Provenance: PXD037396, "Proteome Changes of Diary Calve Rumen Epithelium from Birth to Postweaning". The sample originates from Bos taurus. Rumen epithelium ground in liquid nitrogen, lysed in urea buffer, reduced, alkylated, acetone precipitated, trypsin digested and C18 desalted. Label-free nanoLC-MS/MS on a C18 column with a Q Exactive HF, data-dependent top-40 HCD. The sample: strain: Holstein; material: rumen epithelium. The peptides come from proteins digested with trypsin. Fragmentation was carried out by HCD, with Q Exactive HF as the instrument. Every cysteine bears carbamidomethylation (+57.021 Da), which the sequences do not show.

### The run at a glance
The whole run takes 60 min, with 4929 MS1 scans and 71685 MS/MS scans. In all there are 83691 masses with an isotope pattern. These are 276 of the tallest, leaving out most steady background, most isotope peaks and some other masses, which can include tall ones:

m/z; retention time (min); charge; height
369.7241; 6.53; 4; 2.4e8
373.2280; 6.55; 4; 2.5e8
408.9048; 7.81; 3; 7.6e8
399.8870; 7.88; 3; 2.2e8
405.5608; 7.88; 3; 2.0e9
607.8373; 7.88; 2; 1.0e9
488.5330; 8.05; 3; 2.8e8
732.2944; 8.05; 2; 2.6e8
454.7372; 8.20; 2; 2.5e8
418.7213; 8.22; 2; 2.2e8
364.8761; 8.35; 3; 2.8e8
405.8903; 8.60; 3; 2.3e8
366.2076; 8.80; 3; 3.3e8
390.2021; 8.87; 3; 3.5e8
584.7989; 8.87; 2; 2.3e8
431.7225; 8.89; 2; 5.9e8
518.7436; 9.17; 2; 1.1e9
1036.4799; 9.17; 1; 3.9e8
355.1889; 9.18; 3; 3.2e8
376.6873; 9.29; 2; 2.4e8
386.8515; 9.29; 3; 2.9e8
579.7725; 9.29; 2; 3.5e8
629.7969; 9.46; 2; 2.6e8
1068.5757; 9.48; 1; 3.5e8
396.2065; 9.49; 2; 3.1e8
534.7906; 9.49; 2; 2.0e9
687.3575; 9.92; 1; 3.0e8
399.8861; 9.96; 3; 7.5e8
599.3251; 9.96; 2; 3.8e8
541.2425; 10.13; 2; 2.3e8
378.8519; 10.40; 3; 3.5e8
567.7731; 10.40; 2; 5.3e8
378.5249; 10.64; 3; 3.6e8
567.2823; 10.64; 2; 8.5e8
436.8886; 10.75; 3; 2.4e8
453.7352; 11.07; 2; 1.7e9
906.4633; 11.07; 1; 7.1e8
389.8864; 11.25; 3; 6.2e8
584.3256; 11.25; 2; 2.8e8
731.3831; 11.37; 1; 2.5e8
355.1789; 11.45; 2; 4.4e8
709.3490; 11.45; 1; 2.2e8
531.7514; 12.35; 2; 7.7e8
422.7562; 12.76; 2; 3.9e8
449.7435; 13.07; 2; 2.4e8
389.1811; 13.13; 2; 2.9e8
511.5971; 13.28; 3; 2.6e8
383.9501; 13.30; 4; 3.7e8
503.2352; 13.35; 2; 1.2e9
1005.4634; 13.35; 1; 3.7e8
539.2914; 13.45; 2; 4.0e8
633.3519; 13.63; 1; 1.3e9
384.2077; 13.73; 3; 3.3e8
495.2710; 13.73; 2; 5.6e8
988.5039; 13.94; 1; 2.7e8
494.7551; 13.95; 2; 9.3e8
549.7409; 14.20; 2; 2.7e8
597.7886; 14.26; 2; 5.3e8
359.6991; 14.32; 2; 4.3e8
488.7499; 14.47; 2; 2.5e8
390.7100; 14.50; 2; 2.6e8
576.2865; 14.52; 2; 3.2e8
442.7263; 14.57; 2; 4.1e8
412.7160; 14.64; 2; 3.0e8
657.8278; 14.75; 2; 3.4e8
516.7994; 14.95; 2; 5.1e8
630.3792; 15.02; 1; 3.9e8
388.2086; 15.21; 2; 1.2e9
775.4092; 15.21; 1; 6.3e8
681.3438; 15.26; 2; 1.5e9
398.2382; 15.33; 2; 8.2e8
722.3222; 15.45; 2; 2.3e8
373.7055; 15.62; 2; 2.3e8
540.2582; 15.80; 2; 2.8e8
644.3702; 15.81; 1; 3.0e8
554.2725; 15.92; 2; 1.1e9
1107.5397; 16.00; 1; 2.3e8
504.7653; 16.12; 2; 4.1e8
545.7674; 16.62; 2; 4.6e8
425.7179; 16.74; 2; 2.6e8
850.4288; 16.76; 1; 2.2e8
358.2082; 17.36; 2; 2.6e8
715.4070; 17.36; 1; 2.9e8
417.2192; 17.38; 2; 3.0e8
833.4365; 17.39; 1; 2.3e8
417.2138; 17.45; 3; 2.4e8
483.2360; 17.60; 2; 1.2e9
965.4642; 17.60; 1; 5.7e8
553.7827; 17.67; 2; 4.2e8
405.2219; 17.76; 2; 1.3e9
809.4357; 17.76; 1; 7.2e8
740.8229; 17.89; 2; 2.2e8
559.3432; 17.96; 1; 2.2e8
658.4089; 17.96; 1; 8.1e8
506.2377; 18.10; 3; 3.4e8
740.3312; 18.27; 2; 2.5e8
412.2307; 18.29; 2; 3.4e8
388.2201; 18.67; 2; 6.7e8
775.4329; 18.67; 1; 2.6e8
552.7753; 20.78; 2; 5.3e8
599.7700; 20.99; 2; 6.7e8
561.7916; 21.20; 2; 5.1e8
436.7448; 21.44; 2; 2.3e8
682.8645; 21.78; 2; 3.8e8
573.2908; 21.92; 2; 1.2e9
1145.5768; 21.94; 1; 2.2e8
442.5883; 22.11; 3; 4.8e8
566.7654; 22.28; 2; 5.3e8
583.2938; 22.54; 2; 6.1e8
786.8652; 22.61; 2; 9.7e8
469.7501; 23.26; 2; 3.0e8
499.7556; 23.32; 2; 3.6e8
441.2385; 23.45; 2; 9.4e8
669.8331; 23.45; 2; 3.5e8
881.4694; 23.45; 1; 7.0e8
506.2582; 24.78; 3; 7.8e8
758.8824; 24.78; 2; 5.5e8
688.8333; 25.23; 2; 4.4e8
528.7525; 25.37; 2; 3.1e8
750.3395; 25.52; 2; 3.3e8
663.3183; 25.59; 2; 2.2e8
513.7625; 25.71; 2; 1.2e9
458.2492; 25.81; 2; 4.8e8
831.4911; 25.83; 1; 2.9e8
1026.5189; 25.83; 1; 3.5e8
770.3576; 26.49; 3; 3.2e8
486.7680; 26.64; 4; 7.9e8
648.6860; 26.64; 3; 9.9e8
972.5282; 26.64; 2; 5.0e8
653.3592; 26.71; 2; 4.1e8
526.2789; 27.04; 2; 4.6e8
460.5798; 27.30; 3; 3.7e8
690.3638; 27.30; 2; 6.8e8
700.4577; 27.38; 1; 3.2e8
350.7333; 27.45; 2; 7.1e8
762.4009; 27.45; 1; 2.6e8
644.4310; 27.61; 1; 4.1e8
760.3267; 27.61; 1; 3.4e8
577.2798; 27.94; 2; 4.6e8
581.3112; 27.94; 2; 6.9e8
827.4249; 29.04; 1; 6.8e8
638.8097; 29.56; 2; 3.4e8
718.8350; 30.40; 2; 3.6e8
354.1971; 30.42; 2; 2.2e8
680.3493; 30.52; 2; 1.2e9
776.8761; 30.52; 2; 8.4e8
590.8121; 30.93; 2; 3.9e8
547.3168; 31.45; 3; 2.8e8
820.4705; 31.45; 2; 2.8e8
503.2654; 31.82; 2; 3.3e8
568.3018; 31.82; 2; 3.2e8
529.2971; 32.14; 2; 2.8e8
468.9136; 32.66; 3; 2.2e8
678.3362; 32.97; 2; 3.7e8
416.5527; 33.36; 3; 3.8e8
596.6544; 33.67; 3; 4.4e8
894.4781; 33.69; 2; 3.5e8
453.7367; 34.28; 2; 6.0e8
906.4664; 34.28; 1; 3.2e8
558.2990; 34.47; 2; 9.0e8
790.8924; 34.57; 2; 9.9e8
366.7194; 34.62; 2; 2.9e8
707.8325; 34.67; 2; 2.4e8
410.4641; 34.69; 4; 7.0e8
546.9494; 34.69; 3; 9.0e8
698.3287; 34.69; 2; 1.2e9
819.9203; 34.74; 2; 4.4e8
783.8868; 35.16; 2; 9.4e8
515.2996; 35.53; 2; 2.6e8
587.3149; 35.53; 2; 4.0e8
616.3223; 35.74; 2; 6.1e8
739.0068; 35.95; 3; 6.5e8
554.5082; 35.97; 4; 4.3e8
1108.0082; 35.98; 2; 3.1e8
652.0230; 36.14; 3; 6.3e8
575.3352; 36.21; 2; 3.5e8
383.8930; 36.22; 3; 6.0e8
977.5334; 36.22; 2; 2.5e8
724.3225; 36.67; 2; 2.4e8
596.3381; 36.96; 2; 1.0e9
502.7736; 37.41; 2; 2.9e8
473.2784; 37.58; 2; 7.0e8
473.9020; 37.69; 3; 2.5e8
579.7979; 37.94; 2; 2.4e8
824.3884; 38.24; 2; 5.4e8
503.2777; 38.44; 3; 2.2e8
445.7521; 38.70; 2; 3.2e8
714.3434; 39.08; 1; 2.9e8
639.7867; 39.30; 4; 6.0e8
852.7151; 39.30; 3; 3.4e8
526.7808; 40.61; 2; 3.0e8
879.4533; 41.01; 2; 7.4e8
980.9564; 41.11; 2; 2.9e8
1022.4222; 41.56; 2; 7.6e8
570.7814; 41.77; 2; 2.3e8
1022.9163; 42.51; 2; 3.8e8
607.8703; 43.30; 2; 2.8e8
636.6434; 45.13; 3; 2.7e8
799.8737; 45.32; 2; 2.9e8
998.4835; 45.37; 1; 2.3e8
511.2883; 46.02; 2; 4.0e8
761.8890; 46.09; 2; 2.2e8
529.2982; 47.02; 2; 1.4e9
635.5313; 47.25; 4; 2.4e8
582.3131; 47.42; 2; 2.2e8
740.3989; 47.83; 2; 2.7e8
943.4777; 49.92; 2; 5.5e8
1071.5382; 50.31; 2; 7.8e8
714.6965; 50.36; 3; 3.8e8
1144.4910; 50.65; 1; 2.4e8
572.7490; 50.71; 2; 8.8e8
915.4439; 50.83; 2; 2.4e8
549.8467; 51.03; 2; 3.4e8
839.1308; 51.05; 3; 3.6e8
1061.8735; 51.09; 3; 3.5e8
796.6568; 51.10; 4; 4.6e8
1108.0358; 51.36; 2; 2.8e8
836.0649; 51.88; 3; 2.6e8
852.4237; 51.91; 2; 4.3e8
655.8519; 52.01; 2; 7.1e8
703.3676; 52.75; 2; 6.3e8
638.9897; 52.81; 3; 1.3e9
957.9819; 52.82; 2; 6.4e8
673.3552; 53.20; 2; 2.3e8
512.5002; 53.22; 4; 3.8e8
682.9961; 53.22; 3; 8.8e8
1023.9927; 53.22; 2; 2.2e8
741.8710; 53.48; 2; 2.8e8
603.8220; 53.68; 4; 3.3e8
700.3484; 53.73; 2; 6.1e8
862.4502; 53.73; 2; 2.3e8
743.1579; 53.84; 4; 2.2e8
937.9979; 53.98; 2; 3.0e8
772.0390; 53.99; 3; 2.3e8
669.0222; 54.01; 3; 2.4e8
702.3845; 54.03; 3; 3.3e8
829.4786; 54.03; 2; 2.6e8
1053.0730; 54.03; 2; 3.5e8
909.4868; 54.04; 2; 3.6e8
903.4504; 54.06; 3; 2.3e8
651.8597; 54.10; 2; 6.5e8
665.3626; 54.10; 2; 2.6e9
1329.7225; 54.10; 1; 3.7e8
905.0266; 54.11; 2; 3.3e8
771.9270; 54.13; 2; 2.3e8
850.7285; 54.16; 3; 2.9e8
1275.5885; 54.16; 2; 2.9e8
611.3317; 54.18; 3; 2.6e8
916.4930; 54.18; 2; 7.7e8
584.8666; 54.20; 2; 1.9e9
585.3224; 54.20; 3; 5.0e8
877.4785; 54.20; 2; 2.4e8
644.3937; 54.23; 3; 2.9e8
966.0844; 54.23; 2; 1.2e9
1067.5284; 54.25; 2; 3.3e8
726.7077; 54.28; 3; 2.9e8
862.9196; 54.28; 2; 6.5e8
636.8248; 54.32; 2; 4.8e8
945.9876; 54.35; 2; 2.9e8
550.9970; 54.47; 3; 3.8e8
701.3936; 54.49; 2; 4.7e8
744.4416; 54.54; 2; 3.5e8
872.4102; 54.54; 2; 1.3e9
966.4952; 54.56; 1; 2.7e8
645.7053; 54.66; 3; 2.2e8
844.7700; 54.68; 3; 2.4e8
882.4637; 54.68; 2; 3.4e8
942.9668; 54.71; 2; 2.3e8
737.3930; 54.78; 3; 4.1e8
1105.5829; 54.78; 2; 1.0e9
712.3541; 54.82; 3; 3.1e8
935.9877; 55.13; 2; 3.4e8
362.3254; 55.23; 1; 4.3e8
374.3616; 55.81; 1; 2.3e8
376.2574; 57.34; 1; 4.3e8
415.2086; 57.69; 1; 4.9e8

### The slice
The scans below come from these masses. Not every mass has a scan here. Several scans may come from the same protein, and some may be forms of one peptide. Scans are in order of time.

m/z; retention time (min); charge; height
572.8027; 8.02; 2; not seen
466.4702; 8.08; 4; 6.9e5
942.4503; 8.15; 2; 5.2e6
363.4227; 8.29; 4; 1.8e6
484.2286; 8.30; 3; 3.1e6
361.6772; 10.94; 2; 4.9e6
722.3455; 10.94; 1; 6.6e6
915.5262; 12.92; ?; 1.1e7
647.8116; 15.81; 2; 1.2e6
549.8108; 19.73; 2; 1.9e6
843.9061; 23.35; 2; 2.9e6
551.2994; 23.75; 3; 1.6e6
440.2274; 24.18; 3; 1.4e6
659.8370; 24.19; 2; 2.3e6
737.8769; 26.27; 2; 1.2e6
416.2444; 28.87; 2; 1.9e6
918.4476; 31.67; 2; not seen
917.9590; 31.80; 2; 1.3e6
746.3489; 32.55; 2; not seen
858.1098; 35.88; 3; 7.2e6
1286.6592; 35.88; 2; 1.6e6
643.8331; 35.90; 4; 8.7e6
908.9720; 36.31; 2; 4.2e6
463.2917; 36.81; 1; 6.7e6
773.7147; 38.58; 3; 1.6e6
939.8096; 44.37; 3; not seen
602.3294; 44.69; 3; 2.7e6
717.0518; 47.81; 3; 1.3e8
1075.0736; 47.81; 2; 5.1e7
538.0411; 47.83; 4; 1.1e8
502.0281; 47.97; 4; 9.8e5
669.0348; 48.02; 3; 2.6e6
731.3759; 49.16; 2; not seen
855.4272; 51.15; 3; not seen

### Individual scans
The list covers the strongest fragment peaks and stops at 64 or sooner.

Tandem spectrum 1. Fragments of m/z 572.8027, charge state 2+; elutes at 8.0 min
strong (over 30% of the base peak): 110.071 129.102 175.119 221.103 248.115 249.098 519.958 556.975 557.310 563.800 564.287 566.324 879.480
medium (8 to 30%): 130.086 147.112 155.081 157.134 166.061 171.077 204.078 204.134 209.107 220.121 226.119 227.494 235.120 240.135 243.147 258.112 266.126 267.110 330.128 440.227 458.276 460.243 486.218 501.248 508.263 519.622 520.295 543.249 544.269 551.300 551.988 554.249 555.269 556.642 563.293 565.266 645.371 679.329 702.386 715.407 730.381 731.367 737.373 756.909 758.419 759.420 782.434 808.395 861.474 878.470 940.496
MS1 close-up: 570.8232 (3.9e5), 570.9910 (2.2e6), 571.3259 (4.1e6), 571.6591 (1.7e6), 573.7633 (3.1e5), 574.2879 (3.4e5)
Peaks accounted for:
y1 +K	147.112
y5	645.371
y6 +H	782.434
y7 +P	879.480
b2 +QH	266.126
y1-H2O	129.102
y1-NH3	130.086
y7-H2O	861.474
b2-H2O	248.115
b2-NH3	249.098
prec-H2O++	563.800
prec-NH3++	564.287
imm H	110.071
Proposed sequence: QHPHFLTHK
Conf.: good
Alternatives: nothing close
Protein: Unconventional myosin-Ic (MYO1C, Q27966)

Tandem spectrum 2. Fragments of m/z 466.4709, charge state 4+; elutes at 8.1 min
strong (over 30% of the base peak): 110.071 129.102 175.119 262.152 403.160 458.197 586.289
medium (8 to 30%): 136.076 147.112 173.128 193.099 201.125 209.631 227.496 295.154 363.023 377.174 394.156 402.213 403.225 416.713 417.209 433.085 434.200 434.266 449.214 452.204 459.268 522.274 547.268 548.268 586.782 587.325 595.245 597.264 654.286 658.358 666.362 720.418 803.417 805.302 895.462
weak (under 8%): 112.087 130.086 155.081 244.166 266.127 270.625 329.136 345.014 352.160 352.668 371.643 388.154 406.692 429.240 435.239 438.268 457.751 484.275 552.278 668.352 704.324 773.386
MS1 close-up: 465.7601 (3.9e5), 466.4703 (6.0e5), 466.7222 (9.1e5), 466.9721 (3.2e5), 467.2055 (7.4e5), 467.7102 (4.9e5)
Peaks accounted for:
y1 +R	175.119
y2 +S	262.152
y3 +D	377.174
y4++ +Y	270.625
y5 +G	597.264
y6 +G	654.286
b4	522.274
imm H	110.071
imm R-NH3	112.087
imm Y	136.076
Proposed sequence: RLHDEKEETAGGYDSR
Conf.: good
Alternatives: nothing close
Protein: Diaphanous related formin 1 (DIAPH1, A0A3Q1LUD9)

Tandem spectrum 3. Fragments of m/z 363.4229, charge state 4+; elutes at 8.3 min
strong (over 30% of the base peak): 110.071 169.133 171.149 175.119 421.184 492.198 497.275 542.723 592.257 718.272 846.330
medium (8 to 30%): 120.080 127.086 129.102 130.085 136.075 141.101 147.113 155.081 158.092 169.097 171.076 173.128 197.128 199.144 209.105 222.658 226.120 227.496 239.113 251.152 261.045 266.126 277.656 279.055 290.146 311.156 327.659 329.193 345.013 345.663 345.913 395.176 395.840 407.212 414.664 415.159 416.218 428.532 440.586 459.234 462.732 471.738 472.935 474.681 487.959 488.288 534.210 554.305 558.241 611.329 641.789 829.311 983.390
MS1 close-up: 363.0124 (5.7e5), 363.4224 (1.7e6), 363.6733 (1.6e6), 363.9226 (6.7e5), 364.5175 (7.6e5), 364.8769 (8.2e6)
Peaks accounted for:
y1 +R	175.119
y2 +D	290.146
y3 +M	421.184
y4 +H	558.241
y5 +C	718.272
y6 +Q	846.330
y7 +H	983.390
y7++	492.198
y8++ +T	542.723
y9++ +V	592.257
y9+++	395.176
y10++ +V	641.789
y11++++ +P	345.663
b2 +AP	169.097
y1-NH3	158.092
y6-NH3	829.311
y6-H2O++	414.664
y6-NH3++	415.159
y8-NH3++	534.210
a2	141.101
internal PV-CO	169.133
internal VV-CO	171.149
internal PV	197.128
internal VV	199.144
internal TH	239.113
internal HQ	266.126
imm H	110.071
y11++++ 13C	345.913
Proposed sequence: APVVTHQCHMDR
Conf.: firm
Alternatives: nothing close
Protein: TRPM8 channel-associated factor 2 (TCAF2, A6QLU7)

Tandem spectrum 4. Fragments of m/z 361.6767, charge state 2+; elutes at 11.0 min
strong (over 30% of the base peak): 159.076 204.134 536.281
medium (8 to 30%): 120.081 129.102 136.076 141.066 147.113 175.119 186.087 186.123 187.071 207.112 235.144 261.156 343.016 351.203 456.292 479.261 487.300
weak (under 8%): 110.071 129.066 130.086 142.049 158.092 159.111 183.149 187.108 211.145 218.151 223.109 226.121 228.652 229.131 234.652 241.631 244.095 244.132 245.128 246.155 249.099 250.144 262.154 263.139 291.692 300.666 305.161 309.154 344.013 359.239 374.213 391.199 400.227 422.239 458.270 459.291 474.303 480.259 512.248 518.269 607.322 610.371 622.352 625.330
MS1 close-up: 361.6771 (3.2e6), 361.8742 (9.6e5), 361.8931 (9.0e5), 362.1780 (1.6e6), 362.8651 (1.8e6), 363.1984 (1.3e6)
Peaks accounted for:
y1 +K	147.113
y2 +G	204.134
y3 +F	351.203
y4 +A	422.239
y5 +G	479.261
y6 +G	536.281
y7 +A	607.322
b2 +DA	187.071
b3 +G	244.095
y1-H2O	129.102
y1-NH3	130.086
y2-H2O	186.123
y2-NH3	187.108
a2	159.076
internal AG	129.066
internal AGG	186.087
imm F	120.081
Proposed sequence: DAGGAFGK
Conf.: firm
Alternatives: nothing close
Protein: ATPase inhibitor, mitochondrial (ATP5IF1, P01096)

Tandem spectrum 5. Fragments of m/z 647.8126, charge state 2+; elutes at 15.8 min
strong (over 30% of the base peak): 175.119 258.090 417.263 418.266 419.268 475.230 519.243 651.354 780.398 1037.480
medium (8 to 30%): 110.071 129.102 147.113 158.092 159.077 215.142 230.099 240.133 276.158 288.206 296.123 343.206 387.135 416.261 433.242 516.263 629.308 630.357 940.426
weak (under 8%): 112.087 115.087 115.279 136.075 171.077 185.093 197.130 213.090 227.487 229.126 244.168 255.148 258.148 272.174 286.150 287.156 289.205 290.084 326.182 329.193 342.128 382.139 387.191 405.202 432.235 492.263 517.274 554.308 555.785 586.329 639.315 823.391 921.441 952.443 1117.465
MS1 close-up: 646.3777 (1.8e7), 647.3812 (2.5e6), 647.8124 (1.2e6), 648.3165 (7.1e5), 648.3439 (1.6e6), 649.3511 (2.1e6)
Peaks accounted for:
y1 +R	175.119
y2 +P	272.174
y3 +A	343.206
y6 +GGP	554.308
y7 +P	651.354
y7++	326.182
y8 +E	780.398
y9 +C	940.426
y10 +P	1037.480
y10++	519.243
b2 +AS	159.077
b3 +V	258.148
y1-NH3	158.092
y2-NH3	255.148
b3-H2O	240.133
internal VP	197.130
internal PC	258.090
internal PCE	387.135
imm R-NH3	112.087
Proposed sequence: ASVPCEPGGPAPR
Conf.: firm
Alternatives: nothing close
Protein: Phosphoribosylformylglycinamidine synthase (PFAS, F1N4K1)

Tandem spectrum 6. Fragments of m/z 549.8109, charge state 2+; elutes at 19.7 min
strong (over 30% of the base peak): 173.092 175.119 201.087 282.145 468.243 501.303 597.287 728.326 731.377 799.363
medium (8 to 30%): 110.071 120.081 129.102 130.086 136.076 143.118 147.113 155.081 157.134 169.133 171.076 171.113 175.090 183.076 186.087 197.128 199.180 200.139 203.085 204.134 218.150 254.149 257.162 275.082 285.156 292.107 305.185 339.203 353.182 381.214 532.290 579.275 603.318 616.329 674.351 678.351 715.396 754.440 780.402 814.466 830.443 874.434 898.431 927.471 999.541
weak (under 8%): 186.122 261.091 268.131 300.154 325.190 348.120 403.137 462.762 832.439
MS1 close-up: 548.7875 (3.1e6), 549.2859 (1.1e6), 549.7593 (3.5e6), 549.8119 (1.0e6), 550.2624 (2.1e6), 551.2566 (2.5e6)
Peaks accounted for:
y1 +K	147.113
y2 +G	204.134
y3 +T	305.185
y5 +PV	501.303
y6 +D	616.329
y7 +V	715.396
y8 +V	814.466
y10 +GQ	999.541
b3 +VGQ	285.156
y1-NH3	130.086
y2-H2O	186.122
y6-NH3++	300.154
y9-H2O++	462.762
b3-NH3	268.131
b7-NH3	678.351
a2	129.102
a3	257.162
Proposed sequence: VGQVVDPVTGK
Conf.: firm
Alternatives: nothing close
Protein: Small ribosomal subunit protein uS17m (MRPS17, P82916)

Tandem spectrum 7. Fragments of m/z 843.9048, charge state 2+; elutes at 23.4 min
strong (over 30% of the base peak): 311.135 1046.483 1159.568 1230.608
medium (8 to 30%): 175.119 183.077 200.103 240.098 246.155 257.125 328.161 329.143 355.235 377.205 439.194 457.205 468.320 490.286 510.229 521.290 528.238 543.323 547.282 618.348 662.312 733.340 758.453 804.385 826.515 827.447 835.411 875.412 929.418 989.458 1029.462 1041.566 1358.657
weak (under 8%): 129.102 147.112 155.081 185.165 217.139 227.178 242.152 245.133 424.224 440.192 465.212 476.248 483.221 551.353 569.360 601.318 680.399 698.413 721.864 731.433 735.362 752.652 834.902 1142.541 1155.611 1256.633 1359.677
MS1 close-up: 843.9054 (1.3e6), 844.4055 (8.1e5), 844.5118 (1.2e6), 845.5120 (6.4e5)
Peaks accounted for:
y1 +R	175.119
y2 +A	246.155
y4 +TE	476.248
y5 +A	547.282
y6 +D	662.312
y7 +A	733.340
y8 +A	804.385
y9 +A	875.412
y10 +N	989.458
y11 +G	1046.483
y12 +L	1159.568
y13 +A	1230.608
y14 +Q	1358.657
b3 +EAQ	329.143
b4 +Q	457.205
b5 +A	528.238
y11-NH3	1029.462
y12-NH3	1142.541
y15-NH3++	735.362
b2-H2O	183.077
b3-H2O	311.135
b4-H2O	439.194
b5-H2O	510.229
prec-H2O++	834.902
internal AQ	200.103
internal QQ	257.125
internal AQQ	328.161
prec-H2O++ 13C	835.411
Proposed sequence: EAQQALGNAAADATEAR
Conf.: firm
Alternatives: nothing close
Protein: Laminin subunit gamma-1 (LAMC1, F1MD77)

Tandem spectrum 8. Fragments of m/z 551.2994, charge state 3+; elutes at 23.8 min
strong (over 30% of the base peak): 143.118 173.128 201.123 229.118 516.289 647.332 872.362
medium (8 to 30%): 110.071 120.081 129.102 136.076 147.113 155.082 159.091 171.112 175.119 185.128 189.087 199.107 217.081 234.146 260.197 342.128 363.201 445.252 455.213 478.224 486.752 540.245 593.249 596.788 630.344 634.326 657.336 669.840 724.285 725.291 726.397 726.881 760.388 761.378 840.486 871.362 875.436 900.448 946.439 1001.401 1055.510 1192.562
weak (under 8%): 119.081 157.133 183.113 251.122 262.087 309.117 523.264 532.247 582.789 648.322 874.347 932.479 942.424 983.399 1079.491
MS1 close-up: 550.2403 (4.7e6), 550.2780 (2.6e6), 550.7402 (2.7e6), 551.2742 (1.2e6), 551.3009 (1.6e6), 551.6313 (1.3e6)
Peaks accounted for:
y1 +K	147.113
y2 +I	260.197
y11++	634.326
y12++ +A	669.840
b2 +SL	201.123
y1-H2O	129.102
b2-H2O	183.113
a2	173.128
imm H	110.071
Proposed sequence: SLLANAEGDREVHIK
Conf.: good
Alternatives: nothing close
Protein: Carbonic anhydrase 1 (CA1, Q1LZA1)
Probably mixed in: VEFMDDTSR (2+), giving y1 175.119, b2 229.118, y3 363.201, y4 478.224, y5 593.249, y7 871.362

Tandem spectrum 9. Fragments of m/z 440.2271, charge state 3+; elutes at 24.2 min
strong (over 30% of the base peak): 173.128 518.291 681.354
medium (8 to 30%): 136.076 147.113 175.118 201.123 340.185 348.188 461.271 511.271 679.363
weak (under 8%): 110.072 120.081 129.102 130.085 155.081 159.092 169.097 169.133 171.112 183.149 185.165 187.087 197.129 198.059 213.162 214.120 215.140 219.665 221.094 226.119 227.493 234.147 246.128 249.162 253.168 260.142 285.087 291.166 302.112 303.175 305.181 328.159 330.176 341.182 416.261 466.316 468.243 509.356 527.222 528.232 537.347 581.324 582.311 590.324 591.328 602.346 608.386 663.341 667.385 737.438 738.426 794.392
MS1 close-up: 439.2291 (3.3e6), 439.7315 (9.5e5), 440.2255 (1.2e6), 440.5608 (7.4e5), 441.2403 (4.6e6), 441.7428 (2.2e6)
Peaks accounted for:
y1 +R	175.118
y2 +Q	303.175
y4 +AH	511.271
y5 +A	582.311
y6 +P	679.363
y6++	340.185
y7 +D	794.392
a2	183.149
imm H	110.072
imm W	159.092
Proposed sequence: LPGAWDPAAHQR
Conf.: good
Alternatives: nothing close
Protein: Arpin (ARPIN, Q17QU3)

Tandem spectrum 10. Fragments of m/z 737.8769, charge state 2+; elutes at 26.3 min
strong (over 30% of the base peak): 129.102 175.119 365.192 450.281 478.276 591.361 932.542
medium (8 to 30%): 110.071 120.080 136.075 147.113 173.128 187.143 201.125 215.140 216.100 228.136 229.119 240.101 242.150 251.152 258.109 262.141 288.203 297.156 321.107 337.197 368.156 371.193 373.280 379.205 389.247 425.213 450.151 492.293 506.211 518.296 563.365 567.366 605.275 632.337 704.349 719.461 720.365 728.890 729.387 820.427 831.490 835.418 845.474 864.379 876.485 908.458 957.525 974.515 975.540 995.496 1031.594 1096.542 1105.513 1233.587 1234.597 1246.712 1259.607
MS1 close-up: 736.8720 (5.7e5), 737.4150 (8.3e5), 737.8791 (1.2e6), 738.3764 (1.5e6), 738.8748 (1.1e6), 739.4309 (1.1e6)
Peaks accounted for:
y1 +K	147.113
y2 +D	262.141
y4 +ED	506.211
y5 +V	605.275
y6 +V	704.349
y7 +C	864.379
y9 +IQ	1105.513
y10 +Q	1233.587
y1-H2O	129.102
prec-H2O++	728.890
prec-H2O++ 13C	729.387
Proposed sequence: KLQIQCVVEDDK
Conf.: good
Alternatives: nothing close
Protein: Elongation factor 1-delta (EEF1D, A5D989) (or a close relative)
Probably mixed in: LQEMEGPSVSVTAK (2+), giving b2 242.150, b3 371.193, y9 845.474, y10 974.515, y12 1234.597

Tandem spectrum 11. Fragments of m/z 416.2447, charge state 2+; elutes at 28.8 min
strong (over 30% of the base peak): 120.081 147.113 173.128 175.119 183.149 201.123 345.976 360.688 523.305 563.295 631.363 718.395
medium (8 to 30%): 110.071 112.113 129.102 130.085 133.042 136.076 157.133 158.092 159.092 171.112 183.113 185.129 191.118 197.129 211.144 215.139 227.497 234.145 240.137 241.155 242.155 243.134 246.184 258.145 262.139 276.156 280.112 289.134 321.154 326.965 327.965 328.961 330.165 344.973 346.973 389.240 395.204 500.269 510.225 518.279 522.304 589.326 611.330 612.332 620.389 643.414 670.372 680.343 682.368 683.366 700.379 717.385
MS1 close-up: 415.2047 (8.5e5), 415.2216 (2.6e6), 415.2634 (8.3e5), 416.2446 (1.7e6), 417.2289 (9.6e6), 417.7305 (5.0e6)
Peaks accounted for:
y1 +K	147.113
y2 +E	276.156
y3 +I	389.240
y4 +E	518.279
y5 +L	631.363
y6 +S	718.395
b2 +LS	201.123
y1-H2O	129.102
y1-NH3	130.085
y2-H2O	258.145
y4-H2O	500.269
y6-H2O	700.379
b2-H2O	183.113
a2	173.128
internal SLE	330.165
Proposed sequence: LSLEIEK
Conf.: firm
Alternatives: nothing close
Protein: Sushi domain-containing protein (G3N0S9)

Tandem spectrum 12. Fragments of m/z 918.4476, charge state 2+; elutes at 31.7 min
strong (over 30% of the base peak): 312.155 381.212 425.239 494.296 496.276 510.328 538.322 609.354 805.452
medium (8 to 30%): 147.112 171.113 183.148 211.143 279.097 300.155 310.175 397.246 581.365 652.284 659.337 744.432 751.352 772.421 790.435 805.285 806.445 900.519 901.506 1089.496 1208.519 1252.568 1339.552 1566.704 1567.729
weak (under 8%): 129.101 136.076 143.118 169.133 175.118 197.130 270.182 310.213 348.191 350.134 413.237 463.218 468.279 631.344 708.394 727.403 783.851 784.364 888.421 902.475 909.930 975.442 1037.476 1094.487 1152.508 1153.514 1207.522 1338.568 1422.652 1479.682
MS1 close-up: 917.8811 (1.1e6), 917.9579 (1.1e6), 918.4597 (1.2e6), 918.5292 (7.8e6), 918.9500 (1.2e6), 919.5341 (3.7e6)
Peaks accounted for: no ion series assigned
Proposed sequence: unassigned

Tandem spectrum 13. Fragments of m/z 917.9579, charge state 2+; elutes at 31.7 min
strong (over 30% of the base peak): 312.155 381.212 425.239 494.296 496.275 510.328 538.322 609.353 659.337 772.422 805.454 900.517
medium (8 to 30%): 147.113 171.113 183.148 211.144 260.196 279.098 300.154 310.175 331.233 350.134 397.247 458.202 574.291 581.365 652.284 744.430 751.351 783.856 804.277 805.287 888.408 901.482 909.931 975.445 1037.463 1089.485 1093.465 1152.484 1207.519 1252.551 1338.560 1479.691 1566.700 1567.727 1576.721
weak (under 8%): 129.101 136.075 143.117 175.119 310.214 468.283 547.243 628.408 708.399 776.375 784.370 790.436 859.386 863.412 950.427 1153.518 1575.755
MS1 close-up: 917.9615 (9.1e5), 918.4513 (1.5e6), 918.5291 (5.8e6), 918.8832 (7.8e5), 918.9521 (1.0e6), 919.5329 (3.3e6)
Peaks accounted for:
y1 +K	147.113
y2 +L	260.196
y3 +A	331.233
y6 +PSL	628.408
b4	458.202
b8	859.386
b10 +YA	1093.465
b10++	547.243
b11 +N	1207.519
y1-H2O	129.101
imm Y	136.075
Proposed sequence: REGDVAACYANPSLALK
Conf.: good
Alternatives: nothing close
Protein: UDP-glucose 4-epimerase (GALE, Q3T105)

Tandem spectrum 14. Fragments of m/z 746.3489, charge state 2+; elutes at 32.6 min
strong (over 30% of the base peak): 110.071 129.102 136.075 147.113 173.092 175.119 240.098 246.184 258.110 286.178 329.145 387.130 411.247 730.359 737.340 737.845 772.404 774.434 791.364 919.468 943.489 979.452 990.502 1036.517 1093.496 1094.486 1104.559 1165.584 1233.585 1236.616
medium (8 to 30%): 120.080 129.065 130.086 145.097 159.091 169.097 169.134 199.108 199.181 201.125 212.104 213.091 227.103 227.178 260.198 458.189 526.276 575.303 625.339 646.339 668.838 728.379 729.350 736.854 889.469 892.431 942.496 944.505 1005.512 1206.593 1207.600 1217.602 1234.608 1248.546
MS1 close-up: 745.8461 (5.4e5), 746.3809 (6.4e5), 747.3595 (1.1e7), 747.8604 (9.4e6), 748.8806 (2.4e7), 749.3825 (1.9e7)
Peaks accounted for:
y1 +R	175.119
y3 +HV	411.247
y4 +D	526.276
y5 +V	625.339
y6 +F	772.404
y7 +F	919.468
y8 +A	990.502
y9 +N	1104.559
y10 +E	1233.585
b3 +CPE	387.130
prec-H2O++	736.854
prec-NH3++	737.340
imm H	110.071
imm F	120.080
prec-NH3++ 13C	737.845
Proposed sequence: CPENAFFVDHVR selected as M+1
Conf.: firm
Alternatives: nothing close
Protein: Unconventional myosin-Ic (MYO1C, Q27966)

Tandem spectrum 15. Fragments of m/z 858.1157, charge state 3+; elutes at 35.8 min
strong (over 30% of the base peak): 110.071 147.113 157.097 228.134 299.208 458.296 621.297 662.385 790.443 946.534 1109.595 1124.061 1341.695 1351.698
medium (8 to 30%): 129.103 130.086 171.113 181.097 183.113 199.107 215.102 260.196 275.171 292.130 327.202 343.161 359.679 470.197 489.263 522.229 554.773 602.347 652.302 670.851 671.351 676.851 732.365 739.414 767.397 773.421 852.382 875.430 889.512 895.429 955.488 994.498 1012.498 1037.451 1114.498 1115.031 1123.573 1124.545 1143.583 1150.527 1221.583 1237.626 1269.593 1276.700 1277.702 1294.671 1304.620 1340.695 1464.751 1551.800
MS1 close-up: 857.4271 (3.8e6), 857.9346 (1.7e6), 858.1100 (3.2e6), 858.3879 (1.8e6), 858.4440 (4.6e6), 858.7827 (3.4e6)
Peaks accounted for:
y1 +K	147.113
y2 +I	260.196
y4 +PT	458.296
y6 +GF	662.385
y7 +Q	790.443
y8 +V	889.512
y9 +G	946.534
y10 +Y	1109.595
y12 +GQ	1294.671
y13 +G	1351.698
b2 +VG	157.097
b3 +A	228.134
b4 +V	327.202
b11++	554.773
b15++	732.365
y1-NH3	130.086
y7-NH3	773.421
b9-H2O	875.430
a2	129.103
a4	299.208
internal AV	171.113
internal PT-H2O	181.097
internal PT	199.107
internal VD	215.102
internal QY	292.130
internal GAVD	343.161
imm H	110.071
Proposed sequence: VGAVDADKHQSLGGQYGVQGFPTIK
Conf.: good
Alternatives: nothing close
Protein: Protein disulfide-isomerase A6 (PDIA6, A6QNL5)

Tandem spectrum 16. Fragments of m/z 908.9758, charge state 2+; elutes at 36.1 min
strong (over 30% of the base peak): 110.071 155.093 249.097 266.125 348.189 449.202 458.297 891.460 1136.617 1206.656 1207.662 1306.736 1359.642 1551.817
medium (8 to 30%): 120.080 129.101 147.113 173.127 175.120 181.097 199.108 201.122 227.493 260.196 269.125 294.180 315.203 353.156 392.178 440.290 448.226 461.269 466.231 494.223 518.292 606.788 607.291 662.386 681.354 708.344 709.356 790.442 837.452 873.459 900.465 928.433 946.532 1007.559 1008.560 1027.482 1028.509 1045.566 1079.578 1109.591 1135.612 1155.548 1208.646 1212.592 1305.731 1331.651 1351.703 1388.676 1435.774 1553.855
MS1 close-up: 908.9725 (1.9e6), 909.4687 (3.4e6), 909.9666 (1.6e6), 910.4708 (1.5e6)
Compared with scan 15, this peptide measures about 755.39 Da lighter. The peaks in common include that scan's y1, y2, y4, y6, y7, y9, y10 and y13.
Peaks accounted for:
y1 +K	147.113
y2 +I	260.196
y4 +PT	458.297
y6 +GF	662.386
y7 +Q	790.442
y9 +GV	946.532
y10 +Y	1109.591
y13 +GGQ	1351.703
y15 +SL	1551.817
b2 +HQ	266.125
b3 +S	353.156
b7	708.344
b9 +YG	928.433
b10 +V	1027.482
b11 +Q	1155.548
b12 +G	1212.592
b12++	606.788
b13 +F	1359.642
y1-H2O	129.101
y4-H2O	440.290
b2-NH3	249.097
b4-H2O	448.226
a13	1331.651
prec-NH3++	900.465
internal SL-CO	173.127
internal PT-H2O	181.097
internal PT	199.108
internal SL	201.122
imm H	110.071
imm F	120.080
b12++ 13C	607.291
Proposed sequence: HQSLGGQYGVQGFPTIK
Conf.: firm
Alternatives: nothing close
Protein: Protein disulfide-isomerase A6 (PDIA6, A6QNL5)

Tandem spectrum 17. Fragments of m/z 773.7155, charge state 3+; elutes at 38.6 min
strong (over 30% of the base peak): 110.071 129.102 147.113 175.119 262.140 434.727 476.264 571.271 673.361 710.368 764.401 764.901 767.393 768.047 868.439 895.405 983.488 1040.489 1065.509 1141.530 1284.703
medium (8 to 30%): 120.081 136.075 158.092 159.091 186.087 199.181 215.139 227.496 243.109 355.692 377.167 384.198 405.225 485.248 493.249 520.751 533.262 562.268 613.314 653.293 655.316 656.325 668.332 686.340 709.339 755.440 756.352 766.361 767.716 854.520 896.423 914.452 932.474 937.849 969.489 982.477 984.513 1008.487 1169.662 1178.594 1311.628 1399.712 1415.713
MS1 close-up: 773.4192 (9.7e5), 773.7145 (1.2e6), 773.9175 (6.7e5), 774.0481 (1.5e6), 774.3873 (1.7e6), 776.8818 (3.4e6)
Peaks accounted for:
y1 +R	175.119
y3 +MV	405.225
y4 +A	476.264
y5 +H	613.314
y6 +P	710.368
y6++	355.692
y7 +G	767.393
y7++	384.198
y8 +T	868.439
y8++	434.727
y9 +D	983.488
y10 +G	1040.489
y10++	520.751
y11 +T	1141.530
y11++	571.271
y13 +GL	1311.628
y13++	656.325
y18++	982.477
b2 +NA	186.087
b3 +G	243.109
b5 +LH	493.249
b6 +C	653.293
b7 +L	766.361
b8 +E	895.405
b9 +L	1008.487
b10 +G	1065.509
b10++	533.262
b11 +L	1178.594
y11-H2O++	562.268
a2	158.092
prec-H2O+++	767.716
prec-NH3+++	768.047
internal LT	215.139
imm H	110.071
Proposed sequence: NAGLHCLELGLTGDTGPHAMVR
Conf.: firm
Alternatives: nothing close
Protein: Phosphoribosylformylglycinamidine synthase (PFAS, F1N4K1)
Probably mixed in: RPIIQFVESVDDK (2+), giving y1 147.113, y2 262.140, y3 377.167, b7 854.520, b10 1169.662, b12 1399.712

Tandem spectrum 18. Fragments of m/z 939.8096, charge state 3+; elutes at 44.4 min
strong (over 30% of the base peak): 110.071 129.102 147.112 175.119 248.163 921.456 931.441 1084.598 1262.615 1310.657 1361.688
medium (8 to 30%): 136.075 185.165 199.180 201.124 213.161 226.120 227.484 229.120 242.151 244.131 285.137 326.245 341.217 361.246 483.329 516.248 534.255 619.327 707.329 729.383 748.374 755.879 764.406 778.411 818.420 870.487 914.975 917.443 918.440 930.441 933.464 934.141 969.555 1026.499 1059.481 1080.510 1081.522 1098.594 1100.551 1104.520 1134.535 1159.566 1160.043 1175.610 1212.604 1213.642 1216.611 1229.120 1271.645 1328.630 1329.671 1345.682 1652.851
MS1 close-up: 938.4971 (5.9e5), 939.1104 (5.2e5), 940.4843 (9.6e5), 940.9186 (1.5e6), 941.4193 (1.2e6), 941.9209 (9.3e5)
Peaks accounted for:
y1 +K	147.112
y2 +T	248.163
y3 +I	361.246
y5 +EE	619.327
y6 +E	748.374
y11	1262.615
y12 +V	1361.688
b4	483.329
b7 +QCV	870.487
b8 +V	969.555
b9 +E	1098.594
b10 +D	1213.642
b11 +D	1328.630
b13++ +KV	778.411
b16++ +GTD	914.975
y1-H2O	129.102
b11-H2O	1310.657
prec-NH3+++	934.141
Proposed sequence: KLQIQCVVEDDKVGTDQLEEEITK
Conf.: firm
Alternatives: nothing close
Protein: Elongation factor 1-delta (EEF1D, A5D989)

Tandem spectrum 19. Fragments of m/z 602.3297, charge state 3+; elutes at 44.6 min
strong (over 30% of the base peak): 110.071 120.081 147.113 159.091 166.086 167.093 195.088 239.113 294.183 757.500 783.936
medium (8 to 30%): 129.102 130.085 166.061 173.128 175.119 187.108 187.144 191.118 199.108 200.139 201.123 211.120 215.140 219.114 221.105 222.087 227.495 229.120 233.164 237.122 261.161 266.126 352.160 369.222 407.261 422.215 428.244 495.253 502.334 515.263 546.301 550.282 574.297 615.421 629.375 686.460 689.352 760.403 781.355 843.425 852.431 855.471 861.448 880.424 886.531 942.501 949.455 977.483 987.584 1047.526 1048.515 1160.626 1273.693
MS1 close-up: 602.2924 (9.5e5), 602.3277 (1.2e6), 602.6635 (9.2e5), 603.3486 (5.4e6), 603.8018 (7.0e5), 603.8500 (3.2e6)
Peaks accounted for:
y1 +K	147.113
y2 +F	294.183
y3 +I	407.261
y13++	783.936
b2 +TH	239.113
b5 +PPL	546.301
b10++	550.282
y1-H2O	129.102
y1-NH3	130.085
y4-H2O	502.334
b2-H2O	221.105
a2	211.120
internal PPLHE	574.297
imm H	110.071
imm F	120.081
imm W	159.091
Proposed sequence: THPPLHESVTWIIFK
Conf.: good
Alternatives: nothing close
Protein: Carbonic anhydrase 1 (CA1, Q1LZA1)

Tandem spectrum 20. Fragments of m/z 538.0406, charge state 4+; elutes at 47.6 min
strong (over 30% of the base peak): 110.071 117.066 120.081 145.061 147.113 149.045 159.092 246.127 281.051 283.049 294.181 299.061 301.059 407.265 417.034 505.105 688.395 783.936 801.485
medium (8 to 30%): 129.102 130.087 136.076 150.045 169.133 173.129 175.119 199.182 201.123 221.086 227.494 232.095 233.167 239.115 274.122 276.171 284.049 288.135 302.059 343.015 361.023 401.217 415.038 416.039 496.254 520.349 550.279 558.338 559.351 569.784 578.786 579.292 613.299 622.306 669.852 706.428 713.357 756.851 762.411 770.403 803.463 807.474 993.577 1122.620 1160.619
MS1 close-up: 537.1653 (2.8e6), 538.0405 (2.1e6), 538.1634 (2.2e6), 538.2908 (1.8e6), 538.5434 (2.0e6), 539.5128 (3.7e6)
Relative to scan 19, this peptide measures about 344.17 Da heavier. Recurring here: that scan's y1, y2, y3 and y13++.
Peaks accounted for:
y1 +K	147.113
y2 +F	294.181
y3 +I	407.265
y4 +I	520.349
y5 +W	706.428
y6 +T	807.474
y8 +SV	993.577
y9 +E	1122.620
y13++	783.936
b2 +SG	145.061
b3 +S	232.095
b11++	578.786
b12++ +S	622.306
y1-H2O	129.102
y1-NH3	130.087
y2-H2O	276.171
b11-H2O++	569.784
b12-H2O++	613.299
b14-H2O++	713.357
a2	117.066
internal SL-CO	173.129
internal SL	201.123
internal TH	239.115
internal TW	288.135
internal TWI	401.217
imm H	110.071
imm F	120.081
imm W	159.092
b11++ 13C	579.292
Proposed sequence: SGSLTHPPLHESVTWIIFK
Conf.: firm
Alternatives: nothing close
Protein: Carbonic anhydrase 1 (CA1, Q1LZA1)

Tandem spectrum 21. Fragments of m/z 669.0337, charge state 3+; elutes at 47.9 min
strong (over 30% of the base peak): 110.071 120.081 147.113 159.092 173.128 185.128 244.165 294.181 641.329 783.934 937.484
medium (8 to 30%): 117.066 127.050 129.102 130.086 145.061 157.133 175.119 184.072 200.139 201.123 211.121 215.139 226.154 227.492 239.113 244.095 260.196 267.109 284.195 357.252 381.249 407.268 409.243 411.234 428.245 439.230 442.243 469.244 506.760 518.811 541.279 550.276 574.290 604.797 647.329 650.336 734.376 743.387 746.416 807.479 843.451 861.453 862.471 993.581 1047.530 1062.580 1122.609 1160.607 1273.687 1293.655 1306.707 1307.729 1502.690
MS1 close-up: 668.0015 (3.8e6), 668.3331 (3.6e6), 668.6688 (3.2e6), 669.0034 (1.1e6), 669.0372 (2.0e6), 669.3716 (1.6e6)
Against scan 20, this peptide measures about 144.05 Da lighter. Recurring here: that scan's y1, y2, y3, y6, y8, y9 and y13++. Moved by the same mass, divided by the ion's charge: scan 20's b11++ to 506.760 (b9++ here), b12++ to 550.276 (b10++ here).
Peaks accounted for:
y1 +K	147.113
y2 +F	294.181
y3 +I	407.268
y6 +TWI	807.479
y8 +SV	993.581
y9 +E	1122.609
y13++	783.934
b2 +SL	201.123
b4 +TH	439.230
b7 +PPL	746.416
b8++ +H	442.243
b9++ +E	506.760
b10++ +S	550.276
b12++ +VT	650.336
b13++ +W	743.387
y1-H2O	129.102
y1-NH3	130.086
y14-H2O++	843.451
b10-H2O++	541.279
b12-H2O++	641.329
b13-H2O++	734.376
a2	173.128
a4	411.234
internal TH-CO	211.121
internal LT	215.139
internal TH	239.113
internal HE	267.109
imm H	110.071
imm F	120.081
imm W	159.092
Proposed sequence: SLTHPPLHESVTWIIFK
Conf.: firm
Alternatives: nothing close
Protein: Carbonic anhydrase 1 (CA1, Q1LZA1)

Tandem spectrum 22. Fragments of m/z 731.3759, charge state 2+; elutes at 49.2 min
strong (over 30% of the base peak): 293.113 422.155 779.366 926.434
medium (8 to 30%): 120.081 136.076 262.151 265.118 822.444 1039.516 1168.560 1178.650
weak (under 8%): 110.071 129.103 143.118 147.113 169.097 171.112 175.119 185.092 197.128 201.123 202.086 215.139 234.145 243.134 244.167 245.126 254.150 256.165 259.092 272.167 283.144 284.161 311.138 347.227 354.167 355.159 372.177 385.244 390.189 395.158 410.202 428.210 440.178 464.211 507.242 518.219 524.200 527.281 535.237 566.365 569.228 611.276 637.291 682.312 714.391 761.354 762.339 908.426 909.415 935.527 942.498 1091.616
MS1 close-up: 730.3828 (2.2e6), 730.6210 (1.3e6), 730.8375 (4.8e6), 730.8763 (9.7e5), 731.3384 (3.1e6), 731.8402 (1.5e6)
Peaks accounted for:
y1 +R	175.119
y2 +P	272.167
y6	714.391
imm F	120.081
Proposed sequence: AGPTFCLPPTFPR selected as M+1
Conf.: speculative
Alternatives: ISALMDNREKER - speculative
More than one peptide fits the precursor and some of the fragments.
Protein: Phosphoribosylformylglycinamidine synthase (PFAS, F1N4K1), if the peptide is right

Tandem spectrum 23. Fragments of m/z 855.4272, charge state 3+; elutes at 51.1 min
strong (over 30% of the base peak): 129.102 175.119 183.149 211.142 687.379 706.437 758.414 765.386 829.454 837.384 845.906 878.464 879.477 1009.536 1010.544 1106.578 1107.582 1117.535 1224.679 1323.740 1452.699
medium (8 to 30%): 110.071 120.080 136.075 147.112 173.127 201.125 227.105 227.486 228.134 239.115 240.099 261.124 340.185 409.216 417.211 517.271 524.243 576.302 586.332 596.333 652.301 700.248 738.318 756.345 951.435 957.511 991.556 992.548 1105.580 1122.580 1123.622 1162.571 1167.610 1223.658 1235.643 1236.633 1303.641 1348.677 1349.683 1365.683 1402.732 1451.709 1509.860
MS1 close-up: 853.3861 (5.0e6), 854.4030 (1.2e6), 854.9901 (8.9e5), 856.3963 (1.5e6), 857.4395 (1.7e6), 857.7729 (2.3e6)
Peaks accounted for:
y1 +R	175.119
y5	517.271
y7 +GL	687.379
y8 +A	758.414
y9 +A	829.454
y10 +Q	957.511
y11 +C	1117.535
y13 +SV	1303.641
b2 +LN	228.134
b11	1162.571
b13 +VS	1348.677
imm F	120.080
b13 13C	1349.683
Proposed sequence: LNFSTPTSSNIVSVCQAAGLGAVDR
Conf.: good
Alternatives: nothing close
Protein: Phosphoribosylformylglycinamidine synthase (PFAS, F1N4K1)
Probably mixed in: QQSEEDLLLQDFSR (2+), giving y3 409.216, y4 524.243, y5 652.301, y6 765.386, y8 991.556, y9 1106.578, y12 1451.709

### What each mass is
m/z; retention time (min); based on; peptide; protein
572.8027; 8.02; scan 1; QHPHFLTHK; MYO1C
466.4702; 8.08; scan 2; RLHDEKEETAGGYDSR; DIAPH1
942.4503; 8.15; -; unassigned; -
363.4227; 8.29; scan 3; APVVTHQCHMDR; TCAF2
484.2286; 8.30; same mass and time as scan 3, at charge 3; APVVTHQCHMDR; TCAF2
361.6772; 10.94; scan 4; DAGGAFGK; ATP5IF1
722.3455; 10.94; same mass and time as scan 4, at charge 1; DAGGAFGK; ATP5IF1
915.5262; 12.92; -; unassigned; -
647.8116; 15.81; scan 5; ASVPCEPGGPAPR; PFAS
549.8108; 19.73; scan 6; VGQVVDPVTGK; MRPS17
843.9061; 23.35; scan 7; EAQQALGNAAADATEAR; LAMC1
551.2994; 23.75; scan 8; SLLANAEGDREVHIK; CA1
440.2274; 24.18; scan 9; LPGAWDPAAHQR; ARPIN
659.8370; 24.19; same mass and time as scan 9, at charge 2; LPGAWDPAAHQR; ARPIN
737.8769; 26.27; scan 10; KLQIQCVVEDDK; EEF1D (or a close relative)
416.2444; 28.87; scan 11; LSLEIEK; Sushi domain-containing protein (G3N0S9)
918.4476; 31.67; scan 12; unassigned; -
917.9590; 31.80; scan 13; REGDVAACYANPSLALK; GALE
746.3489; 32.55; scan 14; CPENAFFVDHVR selected as M+1; MYO1C
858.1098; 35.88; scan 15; VGAVDADKHQSLGGQYGVQGFPTIK; PDIA6
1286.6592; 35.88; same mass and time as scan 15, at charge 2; VGAVDADKHQSLGGQYGVQGFPTIK; PDIA6
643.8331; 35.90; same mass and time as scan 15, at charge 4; VGAVDADKHQSLGGQYGVQGFPTIK; PDIA6
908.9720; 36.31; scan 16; HQSLGGQYGVQGFPTIK; PDIA6
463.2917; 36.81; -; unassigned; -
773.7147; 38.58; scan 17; NAGLHCLELGLTGDTGPHAMVR; PFAS
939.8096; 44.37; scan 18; KLQIQCVVEDDKVGTDQLEEEITK; EEF1D
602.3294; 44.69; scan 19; THPPLHESVTWIIFK; CA1
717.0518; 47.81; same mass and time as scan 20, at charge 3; SGSLTHPPLHESVTWIIFK; CA1
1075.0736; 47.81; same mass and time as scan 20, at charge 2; SGSLTHPPLHESVTWIIFK; CA1
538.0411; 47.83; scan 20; SGSLTHPPLHESVTWIIFK; CA1
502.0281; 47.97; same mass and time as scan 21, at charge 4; SLTHPPLHESVTWIIFK; CA1
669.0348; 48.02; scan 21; SLTHPPLHESVTWIIFK; CA1
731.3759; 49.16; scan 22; AGPTFCLPPTFPR selected as M+1 (only a guess); PFAS, if the peptide is right
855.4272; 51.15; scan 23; LNFSTPTSSNIVSVCQAAGLGAVDR; PFAS

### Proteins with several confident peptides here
- Scans 1 and 14: 2 peptides of Unconventional myosin-Ic (MYO1C, Q27966). These scans cover residues 519-527 and 802-813 of its 1063 residues.
- Scans 5, 17 and 23: 3 peptides of Phosphoribosylformylglycinamidine synthase (PFAS, F1N4K1). These scans cover residues 123-147, 999-1020 and 1081-1093 of its 1367 residues. Scan 22 may belong here too.
- Scans 8, 19, 20 and 21: 4 peptides of Carbonic anhydrase 1 (CA1, Q1LZA1). These scans cover residues 196-214 and 229-243 of its 261 residues.
- Scans 10 and 18: 2 peptides of Elongation factor 1-delta (EEF1D, A5D989). These scans cover residues 241-264 of its 280 residues. 1 of the peptides could also come from a close relative.
- Scans 15 and 16: 2 peptides of Protein disulfide-isomerase A6 (PDIA6, A6QNL5). These scans cover residues 91-115 of its 453 residues.